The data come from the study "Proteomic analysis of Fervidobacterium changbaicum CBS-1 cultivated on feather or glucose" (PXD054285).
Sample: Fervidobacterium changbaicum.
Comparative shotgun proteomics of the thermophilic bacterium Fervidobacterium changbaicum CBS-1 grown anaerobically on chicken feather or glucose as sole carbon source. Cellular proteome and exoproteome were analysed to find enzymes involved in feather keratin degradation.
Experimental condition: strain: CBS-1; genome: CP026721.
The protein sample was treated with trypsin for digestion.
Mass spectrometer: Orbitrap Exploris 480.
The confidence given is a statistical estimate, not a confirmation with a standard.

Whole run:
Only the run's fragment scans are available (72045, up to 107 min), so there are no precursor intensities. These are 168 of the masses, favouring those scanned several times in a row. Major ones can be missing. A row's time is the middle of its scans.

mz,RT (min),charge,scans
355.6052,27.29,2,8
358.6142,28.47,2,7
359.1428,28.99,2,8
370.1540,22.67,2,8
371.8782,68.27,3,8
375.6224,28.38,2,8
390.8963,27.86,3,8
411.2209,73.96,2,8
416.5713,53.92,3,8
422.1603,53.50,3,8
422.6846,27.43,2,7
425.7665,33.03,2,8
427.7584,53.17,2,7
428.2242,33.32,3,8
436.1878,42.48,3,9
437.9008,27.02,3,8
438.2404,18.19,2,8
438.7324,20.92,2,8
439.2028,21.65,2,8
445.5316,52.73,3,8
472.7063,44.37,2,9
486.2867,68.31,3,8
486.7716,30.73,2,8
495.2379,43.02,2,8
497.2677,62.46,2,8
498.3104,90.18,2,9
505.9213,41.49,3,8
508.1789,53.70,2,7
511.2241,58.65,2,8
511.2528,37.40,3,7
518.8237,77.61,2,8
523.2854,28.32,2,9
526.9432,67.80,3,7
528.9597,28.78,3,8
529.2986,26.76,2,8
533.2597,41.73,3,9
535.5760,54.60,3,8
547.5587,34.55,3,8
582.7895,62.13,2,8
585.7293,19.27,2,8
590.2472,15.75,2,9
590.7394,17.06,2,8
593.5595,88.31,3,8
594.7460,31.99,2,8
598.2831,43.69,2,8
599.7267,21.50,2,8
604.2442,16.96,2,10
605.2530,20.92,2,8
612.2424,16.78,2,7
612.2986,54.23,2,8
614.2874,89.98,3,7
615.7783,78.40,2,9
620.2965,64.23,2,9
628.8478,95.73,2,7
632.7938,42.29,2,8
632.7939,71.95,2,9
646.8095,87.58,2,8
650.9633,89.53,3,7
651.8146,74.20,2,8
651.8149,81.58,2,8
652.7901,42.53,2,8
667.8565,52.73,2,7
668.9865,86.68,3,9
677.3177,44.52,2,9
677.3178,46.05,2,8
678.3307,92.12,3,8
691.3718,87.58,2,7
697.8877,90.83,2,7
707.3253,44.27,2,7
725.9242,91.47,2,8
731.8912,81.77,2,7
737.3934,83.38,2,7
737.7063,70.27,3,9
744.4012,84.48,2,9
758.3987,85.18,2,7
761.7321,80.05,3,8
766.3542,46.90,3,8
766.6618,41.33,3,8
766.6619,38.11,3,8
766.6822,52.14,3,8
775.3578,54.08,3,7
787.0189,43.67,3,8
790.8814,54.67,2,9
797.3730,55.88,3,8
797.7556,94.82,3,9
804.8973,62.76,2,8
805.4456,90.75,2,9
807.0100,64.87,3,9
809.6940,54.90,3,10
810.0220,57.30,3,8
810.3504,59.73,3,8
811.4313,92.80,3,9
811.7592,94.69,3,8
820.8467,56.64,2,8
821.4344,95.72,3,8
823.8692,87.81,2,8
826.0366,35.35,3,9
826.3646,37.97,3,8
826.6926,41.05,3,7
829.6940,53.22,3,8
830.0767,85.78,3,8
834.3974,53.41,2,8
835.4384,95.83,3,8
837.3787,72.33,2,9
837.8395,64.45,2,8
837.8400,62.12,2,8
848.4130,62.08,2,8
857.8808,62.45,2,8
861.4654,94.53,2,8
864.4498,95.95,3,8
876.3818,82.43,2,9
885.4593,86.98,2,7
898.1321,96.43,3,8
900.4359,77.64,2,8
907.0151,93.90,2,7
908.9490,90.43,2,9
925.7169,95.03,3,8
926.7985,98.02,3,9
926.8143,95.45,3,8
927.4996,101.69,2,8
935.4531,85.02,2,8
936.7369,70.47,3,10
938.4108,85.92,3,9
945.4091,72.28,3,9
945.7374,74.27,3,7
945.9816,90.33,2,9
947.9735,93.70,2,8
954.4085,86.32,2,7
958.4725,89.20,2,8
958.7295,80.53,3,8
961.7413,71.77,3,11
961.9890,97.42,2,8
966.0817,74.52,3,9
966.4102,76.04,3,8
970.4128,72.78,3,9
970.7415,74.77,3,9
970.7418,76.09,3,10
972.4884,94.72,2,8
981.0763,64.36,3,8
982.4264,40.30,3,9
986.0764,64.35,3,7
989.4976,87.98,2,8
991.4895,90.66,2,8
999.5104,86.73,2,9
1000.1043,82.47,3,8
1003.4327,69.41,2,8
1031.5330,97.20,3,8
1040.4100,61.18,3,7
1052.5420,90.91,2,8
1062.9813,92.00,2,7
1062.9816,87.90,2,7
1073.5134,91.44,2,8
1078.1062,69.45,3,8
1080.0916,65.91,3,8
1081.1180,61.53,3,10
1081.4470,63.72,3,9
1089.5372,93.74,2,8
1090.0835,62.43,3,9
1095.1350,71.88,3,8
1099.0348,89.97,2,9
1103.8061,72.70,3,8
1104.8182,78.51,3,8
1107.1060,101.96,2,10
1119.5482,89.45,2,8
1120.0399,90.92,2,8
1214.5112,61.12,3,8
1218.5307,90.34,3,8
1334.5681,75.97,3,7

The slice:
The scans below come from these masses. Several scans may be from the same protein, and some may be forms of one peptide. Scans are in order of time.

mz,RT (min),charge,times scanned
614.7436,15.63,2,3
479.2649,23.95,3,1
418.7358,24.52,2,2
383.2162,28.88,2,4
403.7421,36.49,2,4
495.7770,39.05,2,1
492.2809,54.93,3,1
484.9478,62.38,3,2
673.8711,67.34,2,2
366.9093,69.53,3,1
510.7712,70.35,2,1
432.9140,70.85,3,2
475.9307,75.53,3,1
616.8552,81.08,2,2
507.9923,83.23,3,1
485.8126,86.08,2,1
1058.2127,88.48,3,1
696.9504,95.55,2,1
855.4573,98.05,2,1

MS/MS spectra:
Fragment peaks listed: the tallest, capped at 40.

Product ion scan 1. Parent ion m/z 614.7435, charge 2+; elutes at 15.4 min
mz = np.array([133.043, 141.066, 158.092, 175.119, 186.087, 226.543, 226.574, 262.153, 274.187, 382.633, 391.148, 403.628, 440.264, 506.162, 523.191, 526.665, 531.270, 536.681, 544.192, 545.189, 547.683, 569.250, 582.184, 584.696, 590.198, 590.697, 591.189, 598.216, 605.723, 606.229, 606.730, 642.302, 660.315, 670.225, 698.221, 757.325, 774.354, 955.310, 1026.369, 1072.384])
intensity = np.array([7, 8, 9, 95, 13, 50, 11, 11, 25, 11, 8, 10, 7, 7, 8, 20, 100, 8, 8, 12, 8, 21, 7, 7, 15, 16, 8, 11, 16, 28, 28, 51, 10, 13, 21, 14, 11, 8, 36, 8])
Fragment assignments: no assignments
Proposed peptide: no peptide assigned

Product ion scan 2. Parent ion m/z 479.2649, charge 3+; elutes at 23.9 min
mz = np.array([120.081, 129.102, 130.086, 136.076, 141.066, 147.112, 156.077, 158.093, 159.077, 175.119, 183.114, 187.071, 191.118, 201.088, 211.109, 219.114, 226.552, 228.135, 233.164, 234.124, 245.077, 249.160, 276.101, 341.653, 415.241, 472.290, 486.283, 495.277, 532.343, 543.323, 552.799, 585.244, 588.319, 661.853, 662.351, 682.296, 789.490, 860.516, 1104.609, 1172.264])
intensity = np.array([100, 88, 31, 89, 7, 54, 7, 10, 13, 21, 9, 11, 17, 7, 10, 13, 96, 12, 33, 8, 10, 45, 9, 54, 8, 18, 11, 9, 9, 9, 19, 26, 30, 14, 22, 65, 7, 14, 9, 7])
Fragment assignments: no assignments
Proposed peptide: no peptide assigned

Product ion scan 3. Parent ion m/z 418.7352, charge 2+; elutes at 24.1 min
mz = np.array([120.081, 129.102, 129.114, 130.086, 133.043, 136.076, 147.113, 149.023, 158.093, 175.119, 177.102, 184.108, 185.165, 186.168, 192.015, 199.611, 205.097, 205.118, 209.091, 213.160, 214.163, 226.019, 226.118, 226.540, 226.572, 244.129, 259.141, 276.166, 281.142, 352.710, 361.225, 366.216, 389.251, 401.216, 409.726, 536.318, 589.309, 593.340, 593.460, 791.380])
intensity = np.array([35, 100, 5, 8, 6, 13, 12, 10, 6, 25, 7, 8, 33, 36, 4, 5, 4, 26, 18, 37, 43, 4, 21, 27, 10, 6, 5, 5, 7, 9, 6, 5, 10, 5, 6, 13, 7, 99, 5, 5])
Fragment assignments:
175.119	y1 +R
276.166	y2 +T
389.251	y3 +L
536.318	y4 +F
593.340	y5 +G
244.129	b2 +DK
158.093	y1-NH3
259.141	y2-NH3
352.710	y6-NH3^2+
226.118	b2-H2O
409.726	p-H2O^2+
120.081	imm F
129.114	imm R
Proposed peptide: DKGFLTR
Assignment confidence: confident, 99%

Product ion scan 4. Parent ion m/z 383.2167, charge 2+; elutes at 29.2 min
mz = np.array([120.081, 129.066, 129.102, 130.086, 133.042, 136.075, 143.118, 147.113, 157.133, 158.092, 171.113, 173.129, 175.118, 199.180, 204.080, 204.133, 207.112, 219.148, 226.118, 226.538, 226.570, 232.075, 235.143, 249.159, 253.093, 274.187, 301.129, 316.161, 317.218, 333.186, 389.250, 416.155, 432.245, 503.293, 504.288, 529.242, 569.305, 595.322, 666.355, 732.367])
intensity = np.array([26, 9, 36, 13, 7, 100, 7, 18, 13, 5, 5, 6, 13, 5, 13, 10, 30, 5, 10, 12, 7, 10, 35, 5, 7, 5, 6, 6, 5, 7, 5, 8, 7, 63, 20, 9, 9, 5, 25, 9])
Fragment assignments:
175.118	y1 +R
333.186	y3 +AS
504.288	b5
158.092	y1-NH3
316.161	y3-NH3
136.075	imm Y
Proposed peptide: YGVIASR
Assignment confidence: unlikely, 30%
Close rivals: something else (likely, 70%)
Further peaks fit a co-eluting peptide: AC(+57.02)ALYHDIGK, 3+, precursor 383.19. Ions: y1 147.113, y2 204.133, b2 232.075, y3 317.218, y4 432.245, y5 569.305, y6 732.367

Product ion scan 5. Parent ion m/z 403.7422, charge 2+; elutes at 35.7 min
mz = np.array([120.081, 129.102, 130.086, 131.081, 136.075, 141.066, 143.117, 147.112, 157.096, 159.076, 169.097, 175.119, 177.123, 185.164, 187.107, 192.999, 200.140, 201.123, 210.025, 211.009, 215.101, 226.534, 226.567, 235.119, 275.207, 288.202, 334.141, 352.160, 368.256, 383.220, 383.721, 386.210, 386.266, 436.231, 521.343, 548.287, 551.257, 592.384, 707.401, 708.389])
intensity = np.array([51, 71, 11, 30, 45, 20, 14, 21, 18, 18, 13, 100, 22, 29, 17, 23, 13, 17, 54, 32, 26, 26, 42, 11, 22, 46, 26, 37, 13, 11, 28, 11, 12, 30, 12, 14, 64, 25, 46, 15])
Fragment assignments:
147.112	y1 +K
275.207	y2 +K
521.343	y4 +FV
707.401	y6 +AD
129.102	y1-H2O
130.086	y1-NH3
143.117	a2
120.081	imm F
Proposed peptide: VADFVKK
Assignment confidence: possible, 60%
Close rivals: something else (possible, 40%)

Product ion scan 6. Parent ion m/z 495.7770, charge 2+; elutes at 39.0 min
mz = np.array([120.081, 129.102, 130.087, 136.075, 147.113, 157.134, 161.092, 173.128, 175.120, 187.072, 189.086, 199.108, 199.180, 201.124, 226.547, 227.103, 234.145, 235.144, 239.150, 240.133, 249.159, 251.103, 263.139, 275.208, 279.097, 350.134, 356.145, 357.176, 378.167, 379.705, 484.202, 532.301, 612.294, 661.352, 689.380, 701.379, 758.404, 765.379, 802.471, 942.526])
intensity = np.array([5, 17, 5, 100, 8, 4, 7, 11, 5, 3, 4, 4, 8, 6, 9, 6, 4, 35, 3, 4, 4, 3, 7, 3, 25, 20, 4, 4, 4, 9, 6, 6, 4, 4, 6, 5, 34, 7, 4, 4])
Fragment assignments:
147.113	y1 +K
234.145	y2 +S
689.380	y6
802.471	y7 +I
189.086	b2 +TS
129.102	y1-H2O
130.087	y1-NH3
161.092	a2
Proposed peptide: TSINEIVSK
Assignment confidence: probable, 90%

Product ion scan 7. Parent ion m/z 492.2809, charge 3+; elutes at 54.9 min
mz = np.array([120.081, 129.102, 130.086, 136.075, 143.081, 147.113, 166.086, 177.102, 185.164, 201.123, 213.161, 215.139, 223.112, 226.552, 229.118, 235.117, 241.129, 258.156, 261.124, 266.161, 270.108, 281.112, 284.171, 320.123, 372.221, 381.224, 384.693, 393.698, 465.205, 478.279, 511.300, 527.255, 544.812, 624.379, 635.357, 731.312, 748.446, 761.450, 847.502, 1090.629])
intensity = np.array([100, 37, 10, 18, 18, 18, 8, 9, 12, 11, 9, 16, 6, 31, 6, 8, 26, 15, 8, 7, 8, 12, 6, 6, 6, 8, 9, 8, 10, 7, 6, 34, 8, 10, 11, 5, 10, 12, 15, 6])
Fragment assignments:
147.113	y1 +K
635.357	y5
748.446	y6 +L
847.502	y7 +V
1090.629	y10 +SGV
143.081	b2 +AA
129.102	y1-H2O
130.086	y1-NH3
Proposed peptide: AAELSGVVLC(+57.02)VTKK
Assignment confidence: probable, 90%

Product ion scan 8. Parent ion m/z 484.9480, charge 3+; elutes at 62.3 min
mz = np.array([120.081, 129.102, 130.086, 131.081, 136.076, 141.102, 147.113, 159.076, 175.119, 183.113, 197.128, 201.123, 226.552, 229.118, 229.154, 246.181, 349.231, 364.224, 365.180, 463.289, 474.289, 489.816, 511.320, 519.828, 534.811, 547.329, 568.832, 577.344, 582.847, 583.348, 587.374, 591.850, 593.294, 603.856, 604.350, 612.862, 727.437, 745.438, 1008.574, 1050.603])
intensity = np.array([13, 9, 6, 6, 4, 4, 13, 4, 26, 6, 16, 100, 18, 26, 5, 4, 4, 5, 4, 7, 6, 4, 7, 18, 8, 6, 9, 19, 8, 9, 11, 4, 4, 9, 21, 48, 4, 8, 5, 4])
Fragment assignments:
175.119	y1 +R
349.231	y5^2+
463.289	y7^2+ +VE
519.828	y8^2+ +I
577.344	y9^2+ +D
612.862	y10^2+ +A
229.118	b2 +DL
511.320	y8-NH3^2+
568.832	y9-NH3^2+
603.856	y10-H2O^2+
604.350	y10-NH3^2+
201.123	a2
Proposed peptide: DLADIVERPLRR
Assignment confidence: confident, 99%

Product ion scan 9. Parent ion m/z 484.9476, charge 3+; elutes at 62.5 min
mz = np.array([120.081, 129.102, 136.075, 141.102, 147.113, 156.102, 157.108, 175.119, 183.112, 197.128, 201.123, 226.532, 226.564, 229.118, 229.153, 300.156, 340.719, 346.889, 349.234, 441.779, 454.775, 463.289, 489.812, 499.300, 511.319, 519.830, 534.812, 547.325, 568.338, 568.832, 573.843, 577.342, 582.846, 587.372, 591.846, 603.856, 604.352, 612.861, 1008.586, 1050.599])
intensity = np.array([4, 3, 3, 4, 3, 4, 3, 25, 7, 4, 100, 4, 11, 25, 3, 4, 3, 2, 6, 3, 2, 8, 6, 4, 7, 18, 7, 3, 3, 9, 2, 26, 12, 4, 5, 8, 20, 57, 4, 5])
The same precursor as scan 8 and at about the same time. The peaks in common include scan 8's b2, y1, y5^2+, y7^2+, y8^2+, y9^2+ and y10^2+.
Fragment assignments:
175.119	y1 +R
349.234	y5^2+
463.289	y7^2+ +VE
519.830	y8^2+ +I
577.342	y9^2+ +D
612.861	y10^2+ +A
229.118	b2 +DL
300.156	b3 +A
157.108	y1-H2O
340.719	y5-NH3^2+
454.775	y7-NH3^2+
511.319	y8-NH3^2+
568.338	y9-H2O^2+
568.832	y9-NH3^2+
603.856	y10-H2O^2+
604.352	y10-NH3^2+
201.123	a2
Proposed peptide: DLADIVERPLRR
Assignment confidence: confident, 99%

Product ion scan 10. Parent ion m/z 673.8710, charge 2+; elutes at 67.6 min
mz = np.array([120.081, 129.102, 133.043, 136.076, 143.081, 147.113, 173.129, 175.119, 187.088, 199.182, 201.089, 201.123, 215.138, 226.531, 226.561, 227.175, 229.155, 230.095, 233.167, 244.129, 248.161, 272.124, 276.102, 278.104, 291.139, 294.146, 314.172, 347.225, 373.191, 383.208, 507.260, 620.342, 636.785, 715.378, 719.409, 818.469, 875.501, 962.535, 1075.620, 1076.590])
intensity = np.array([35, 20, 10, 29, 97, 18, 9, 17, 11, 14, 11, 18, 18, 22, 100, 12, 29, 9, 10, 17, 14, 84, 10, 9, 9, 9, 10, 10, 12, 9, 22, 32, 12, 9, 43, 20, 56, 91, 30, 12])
Relative to scan 7, the neutral mass is about 128.09 Da lighter. The peaks in common include that scan's b2 and y1. Moved by the same mass: scan 7's y5 to 507.260 (y4 here), y6 to 620.342 (y5 here), y7 to 719.409 (y6 here), y10 to 962.535 (y9 here).
Fragment assignments:
147.113	y1 +K
248.161	y2 +T
347.225	y3 +V
507.260	y4 +C(+57.02)
620.342	y5 +L
719.409	y6 +V
818.469	y7 +V
875.501	y8 +G
962.535	y9 +S
1075.620	y10 +L
143.081	b2 +AA
272.124	b3 +E
129.102	y1-H2O
244.129	a3
173.129	int(LS-CO)
201.123	int(LS)
314.172	int(AEL)
373.191	int(VLC(+57.02))
133.043	imm C(cam)
Proposed peptide: AAELSGVVLC(+57.02)VTK
Assignment confidence: confident, 99%

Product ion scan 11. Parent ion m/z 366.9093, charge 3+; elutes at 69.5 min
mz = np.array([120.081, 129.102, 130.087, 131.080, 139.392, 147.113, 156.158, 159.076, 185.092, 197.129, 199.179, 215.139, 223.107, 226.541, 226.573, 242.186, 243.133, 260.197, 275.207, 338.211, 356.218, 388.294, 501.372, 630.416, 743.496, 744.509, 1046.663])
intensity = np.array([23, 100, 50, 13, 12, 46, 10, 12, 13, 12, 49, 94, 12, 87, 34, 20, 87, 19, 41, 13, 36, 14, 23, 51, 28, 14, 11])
Fragment assignments:
147.113	y1 +K
275.207	y2 +K
388.294	y3 +I
501.372	y4 +L
630.416	y5 +E
743.496	y6 +I
243.133	b2 +IE
356.218	b3 +L
129.102	y1-H2O
130.087	y1-NH3
338.211	b3-H2O
215.139	a2
242.186	int(IK)
Proposed peptide: IELIELIKK
Assignment confidence: confident, 99%

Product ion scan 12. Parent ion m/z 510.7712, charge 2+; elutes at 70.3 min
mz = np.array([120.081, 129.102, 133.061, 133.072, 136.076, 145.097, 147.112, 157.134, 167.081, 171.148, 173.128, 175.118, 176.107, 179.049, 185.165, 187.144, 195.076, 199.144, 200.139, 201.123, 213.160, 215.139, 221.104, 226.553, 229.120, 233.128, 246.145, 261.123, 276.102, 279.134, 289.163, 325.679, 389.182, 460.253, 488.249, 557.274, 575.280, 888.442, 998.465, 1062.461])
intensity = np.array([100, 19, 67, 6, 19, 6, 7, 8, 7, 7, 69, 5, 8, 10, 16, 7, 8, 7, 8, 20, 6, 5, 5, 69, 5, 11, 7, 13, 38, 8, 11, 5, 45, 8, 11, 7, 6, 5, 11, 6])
Fragment assignments: no assignments
Proposed peptide: not identified

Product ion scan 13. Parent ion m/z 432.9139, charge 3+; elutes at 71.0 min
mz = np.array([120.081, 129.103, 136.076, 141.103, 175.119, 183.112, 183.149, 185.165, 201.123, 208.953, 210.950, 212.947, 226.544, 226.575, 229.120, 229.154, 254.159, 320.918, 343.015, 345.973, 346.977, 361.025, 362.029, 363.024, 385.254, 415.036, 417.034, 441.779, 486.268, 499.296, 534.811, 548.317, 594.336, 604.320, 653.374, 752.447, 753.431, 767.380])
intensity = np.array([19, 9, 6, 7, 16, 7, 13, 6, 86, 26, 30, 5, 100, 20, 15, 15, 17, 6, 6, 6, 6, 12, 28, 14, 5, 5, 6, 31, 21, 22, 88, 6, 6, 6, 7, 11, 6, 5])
Compared with scan 9, this peptide measures about 156.10 Da lighter. Recurring here: that scan's b2 and y1. Shifted by that mass, divided by the ion's charge: scan 9's y8^2+ to 441.779 (y7^2+ here), y9^2+ to 499.296 (y8^2+ here), y10^2+ to 534.811 (y9^2+ here).
Fragment assignments:
175.119	y1 +R
385.254	y3 +PL
441.779	y7^2+
499.296	y8^2+ +D
534.811	y9^2+ +A
229.120	b2 +DL
653.374	y5-NH3
752.447	y6-NH3
201.123	a2
254.159	int(RP)
Proposed peptide: DLADIVERPLR
Assignment confidence: probable, 90%

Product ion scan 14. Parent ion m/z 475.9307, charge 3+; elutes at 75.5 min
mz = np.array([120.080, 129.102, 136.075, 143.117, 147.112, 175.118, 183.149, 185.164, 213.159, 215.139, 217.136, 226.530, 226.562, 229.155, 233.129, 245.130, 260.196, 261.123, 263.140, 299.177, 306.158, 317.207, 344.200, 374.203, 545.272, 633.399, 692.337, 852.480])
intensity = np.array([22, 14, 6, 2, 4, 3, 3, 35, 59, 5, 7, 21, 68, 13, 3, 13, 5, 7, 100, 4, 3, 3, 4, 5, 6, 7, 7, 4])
Fragment assignments: no assignments
Proposed peptide: not identified

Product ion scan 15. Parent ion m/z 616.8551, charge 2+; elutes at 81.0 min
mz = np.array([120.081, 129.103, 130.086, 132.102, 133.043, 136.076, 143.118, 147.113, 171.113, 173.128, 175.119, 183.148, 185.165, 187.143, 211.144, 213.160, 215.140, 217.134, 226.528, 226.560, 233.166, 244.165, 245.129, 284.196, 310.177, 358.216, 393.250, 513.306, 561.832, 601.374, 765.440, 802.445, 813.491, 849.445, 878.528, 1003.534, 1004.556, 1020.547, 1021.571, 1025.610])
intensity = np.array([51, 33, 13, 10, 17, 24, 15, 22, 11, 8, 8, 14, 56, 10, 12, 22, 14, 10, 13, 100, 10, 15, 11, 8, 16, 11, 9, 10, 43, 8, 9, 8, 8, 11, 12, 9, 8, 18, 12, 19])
Fragment assignments:
147.113	y1 +K
244.165	y2 +P
601.374	y5 +PLF
802.445	y7 +SN
1020.547	y9 +FA
213.160	b2 +VI
129.103	y1-H2O
130.086	y1-NH3
1003.534	y9-NH3
185.165	a2
120.081	imm F
Proposed peptide: VIFASNPLFPK
Assignment confidence: confident, 98%

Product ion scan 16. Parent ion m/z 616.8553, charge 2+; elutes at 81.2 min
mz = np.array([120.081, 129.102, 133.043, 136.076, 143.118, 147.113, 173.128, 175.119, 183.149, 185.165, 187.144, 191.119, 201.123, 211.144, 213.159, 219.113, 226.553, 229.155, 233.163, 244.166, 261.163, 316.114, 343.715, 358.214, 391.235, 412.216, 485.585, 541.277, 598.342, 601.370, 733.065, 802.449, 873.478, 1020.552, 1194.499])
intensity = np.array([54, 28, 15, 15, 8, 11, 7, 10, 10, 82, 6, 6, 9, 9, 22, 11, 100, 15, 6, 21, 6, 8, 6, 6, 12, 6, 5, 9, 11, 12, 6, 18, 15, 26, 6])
Same precursor as scan 15 and at about the same time. Recurring here: that scan's b2, y1, y2, y5, y7 and y9.
Fragment assignments:
147.113	y1 +K
244.166	y2 +P
391.235	y3 +F
601.370	y5 +PL
358.214	y6^2+ +N
802.449	y7 +S
873.478	y8 +A
1020.552	y9 +F
213.159	b2 +VI
129.102	y1-H2O
185.165	a2
183.149	int(PL-CO)
191.119	int(FA-CO)
211.144	int(PL)
219.113	int(FA)
120.081	imm F
Proposed peptide: VIFASNPLFPK
Assignment confidence: confident, 99%

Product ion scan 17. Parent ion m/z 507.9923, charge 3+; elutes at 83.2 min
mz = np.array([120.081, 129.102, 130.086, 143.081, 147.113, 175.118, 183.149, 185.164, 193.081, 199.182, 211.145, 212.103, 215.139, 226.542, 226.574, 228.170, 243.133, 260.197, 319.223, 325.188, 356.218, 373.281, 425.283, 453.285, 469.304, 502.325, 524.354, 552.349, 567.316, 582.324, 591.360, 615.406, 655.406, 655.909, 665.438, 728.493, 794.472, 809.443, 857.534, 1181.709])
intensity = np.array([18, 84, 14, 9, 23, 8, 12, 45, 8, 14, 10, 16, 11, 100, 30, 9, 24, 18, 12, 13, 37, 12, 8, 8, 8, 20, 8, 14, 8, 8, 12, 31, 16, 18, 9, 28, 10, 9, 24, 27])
Fragment assignments:
147.113	y1 +K
260.197	y2 +I
373.281	y3 +L
502.325	y4 +E
615.406	y5 +I
728.493	y6 +L
857.534	y7 +E
1181.709	y10 +PNI
591.360	y10^2+
655.406	y11^2+ +K
552.349	b5
665.438	b6 +I
794.472	b7 +E
129.102	y1-H2O
130.086	y1-NH3
211.145	b4-NH3^2+
185.164	a2
524.354	a5
325.188	int(PNI)
356.218	int(IEL)
453.285	int(KPNI)
469.304	int(IELI)
567.316	int(PNIEL)
655.909	y11^2+ isotope
Proposed peptide: IVKPNIELIELIK
Assignment confidence: confident, 99%

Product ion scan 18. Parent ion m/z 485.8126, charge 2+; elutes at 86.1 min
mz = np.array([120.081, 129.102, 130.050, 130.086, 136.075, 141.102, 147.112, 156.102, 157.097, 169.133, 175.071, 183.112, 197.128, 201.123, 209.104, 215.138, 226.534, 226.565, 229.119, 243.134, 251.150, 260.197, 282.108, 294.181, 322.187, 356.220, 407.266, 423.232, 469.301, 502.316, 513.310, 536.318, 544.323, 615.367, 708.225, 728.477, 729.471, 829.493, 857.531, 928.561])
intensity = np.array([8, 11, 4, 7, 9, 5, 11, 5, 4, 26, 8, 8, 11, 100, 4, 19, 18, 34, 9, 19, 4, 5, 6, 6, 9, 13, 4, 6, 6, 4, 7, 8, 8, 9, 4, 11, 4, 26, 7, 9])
Compared with scan 11, the neutral mass is about 128.10 Da lighter. The peaks in common include that scan's b2, b3 and y1. Shifted by that mass: that scan's y3 to 260.197 (y2 here), y5 to 502.316 (y4 here).
Fragment assignments:
147.112	y1 +K
260.197	y2 +I
502.316	y4 +EL
728.477	y6 +LI
857.531	y7 +E
243.134	b2 +IE
356.220	b3 +L
469.301	b4 +I
129.102	y1-H2O
130.086	y1-NH3
215.138	a2
Proposed peptide: IELIELIK
Assignment confidence: confident, 99%

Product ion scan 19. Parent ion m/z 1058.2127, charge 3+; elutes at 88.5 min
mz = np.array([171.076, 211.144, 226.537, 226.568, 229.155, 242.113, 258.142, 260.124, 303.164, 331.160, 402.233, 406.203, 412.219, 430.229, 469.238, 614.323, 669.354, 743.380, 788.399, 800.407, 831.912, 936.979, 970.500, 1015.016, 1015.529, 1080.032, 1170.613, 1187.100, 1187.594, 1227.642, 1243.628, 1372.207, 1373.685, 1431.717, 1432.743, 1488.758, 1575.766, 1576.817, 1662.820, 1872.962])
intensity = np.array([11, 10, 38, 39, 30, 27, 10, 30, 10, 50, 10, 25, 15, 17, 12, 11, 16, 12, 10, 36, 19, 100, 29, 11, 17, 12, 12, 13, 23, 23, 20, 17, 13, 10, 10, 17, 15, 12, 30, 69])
Fragment assignments:
1373.685	b14
Proposed peptide: VAASDLMSDVLALSEPGSLLVTGLATPQ(+0.98)C(+57.02)VR via the M+1 peak
Assignment confidence: unlikely, 20%
Close rivals: SIVEKLHSEDVFVITNILEEHFPNHPK via the M+1 peak (unlikely, 10%); something else (likely, 70%)

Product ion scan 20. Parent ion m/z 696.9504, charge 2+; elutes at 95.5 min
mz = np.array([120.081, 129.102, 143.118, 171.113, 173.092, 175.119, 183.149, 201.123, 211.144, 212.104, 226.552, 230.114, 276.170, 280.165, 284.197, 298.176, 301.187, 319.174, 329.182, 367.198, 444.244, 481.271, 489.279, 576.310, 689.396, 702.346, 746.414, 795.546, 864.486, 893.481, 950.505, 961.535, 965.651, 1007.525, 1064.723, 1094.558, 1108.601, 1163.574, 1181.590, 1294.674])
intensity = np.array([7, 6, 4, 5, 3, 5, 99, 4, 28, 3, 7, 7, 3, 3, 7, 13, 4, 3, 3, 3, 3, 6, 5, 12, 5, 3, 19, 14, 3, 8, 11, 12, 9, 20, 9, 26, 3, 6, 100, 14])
Fragment assignments:
175.119	y1 +R
795.546	y7
965.651	y9 +GI
1064.723	y10 +V
173.092	b2 +TA
230.114	b3 +G
329.182	b4 +V
212.104	b3-H2O
301.187	a4
Proposed peptide: TAGVVGIPVVLIVR
Assignment confidence: likely, 80%
Close rivals: TAGVVGIPVVIIVR (unlikely, 10%)
Further peaks fit a co-eluting peptide: GLIFPAYEQLLK, 2+, precursor 696.40. Ions: b2 171.113, b3 284.197, y7 864.486, y8 961.535, y9 1108.601

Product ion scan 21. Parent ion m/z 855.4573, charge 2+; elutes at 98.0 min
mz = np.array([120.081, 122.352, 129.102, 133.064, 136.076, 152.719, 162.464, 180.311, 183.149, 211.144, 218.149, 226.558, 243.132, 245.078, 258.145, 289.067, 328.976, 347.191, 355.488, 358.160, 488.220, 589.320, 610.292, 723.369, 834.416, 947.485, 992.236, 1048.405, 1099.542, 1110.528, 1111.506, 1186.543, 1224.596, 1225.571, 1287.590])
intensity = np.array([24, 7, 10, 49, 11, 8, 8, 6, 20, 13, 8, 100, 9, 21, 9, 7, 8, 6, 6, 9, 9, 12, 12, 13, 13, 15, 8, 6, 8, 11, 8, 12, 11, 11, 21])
Fragment assignments: no assignments
Proposed peptide: none found
Several fragments fit a peptide of similar m/z: EDLENYLNMLEEAK, 2+, precursor 855.90. Ions: y2 218.149, b2 245.078, y3 347.191, b3 358.160, y5 589.320, y8 947.485, y10 1224.596

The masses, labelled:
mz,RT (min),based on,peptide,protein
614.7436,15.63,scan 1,unlabelled,-
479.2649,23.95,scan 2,unlabelled,-
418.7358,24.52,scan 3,DKGFLTR,-
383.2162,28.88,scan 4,YGVIASR (only a guess),-
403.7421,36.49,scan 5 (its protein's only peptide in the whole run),VADFVKK (uncertain),"CRISPR-associated DxTHG motif protein (A0ABX5QSM4), if the peptide is right (rests on one peptide)"
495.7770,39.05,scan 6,TSINEIVSK,Dinitrogenase iron-molybdenum cofactor biosynthesis protein (A0ABX5QTM0)
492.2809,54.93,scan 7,AAELSGVVLC(+57.02)VTKK,DRTGG domain-containing protein (A0ABX5QS84)
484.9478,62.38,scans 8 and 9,DLADIVERPLRR,YggT family protein (A0ABX5QPN0)
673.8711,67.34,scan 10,AAELSGVVLC(+57.02)VTK,DRTGG domain-containing protein (A0ABX5QS84)
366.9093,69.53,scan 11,IELIELIKK,HAD family hydrolase (A0ABX5QRK2)
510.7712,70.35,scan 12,unlabelled,-
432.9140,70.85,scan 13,DLADIVERPLR,YggT family protein (A0ABX5QPN0)
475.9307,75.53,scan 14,unlabelled,-
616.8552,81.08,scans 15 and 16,VIFASNPLFPK,HAD family hydrolase (A0ABX5QRK2)
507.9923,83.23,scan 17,IVKPNIELIELIK,HAD family hydrolase (A0ABX5QRK2)
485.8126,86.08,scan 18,IELIELIK,HAD family hydrolase (A0ABX5QRK2)
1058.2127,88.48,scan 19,VAASDLMSDVLALSEPGSLLVTGLATPQ(+0.98)C(+57.02)VR via the M+1 peak (only a guess),"DRTGG domain-containing protein (A0ABX5QS84), if the peptide is right"
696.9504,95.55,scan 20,TAGVVGIPVVLIVR (I or L uncertain),DRTGG domain-containing protein (A0ABX5QS84)
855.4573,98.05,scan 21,unlabelled,-

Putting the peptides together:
- Scans 7, 10 and 20: 3 peptides of DRTGG domain-containing protein (CBS1_06275, A0ABX5QS84). These scans cover residues 60-73 and 84-97 of its 118 residues. Scan 19 may belong here too.
- Scans 8, 9 and 13: 2 peptides of YggT family protein (CBS1_00795, A0ABX5QPN0). These scans cover residues 49-60 of its 98 residues.
- Scans 11, 15, 16, 17 and 18: 4 peptides of HAD family hydrolase (CBS1_04765, A0ABX5QRK2). These scans cover residues 102-115 and 120-130 of its 212 residues.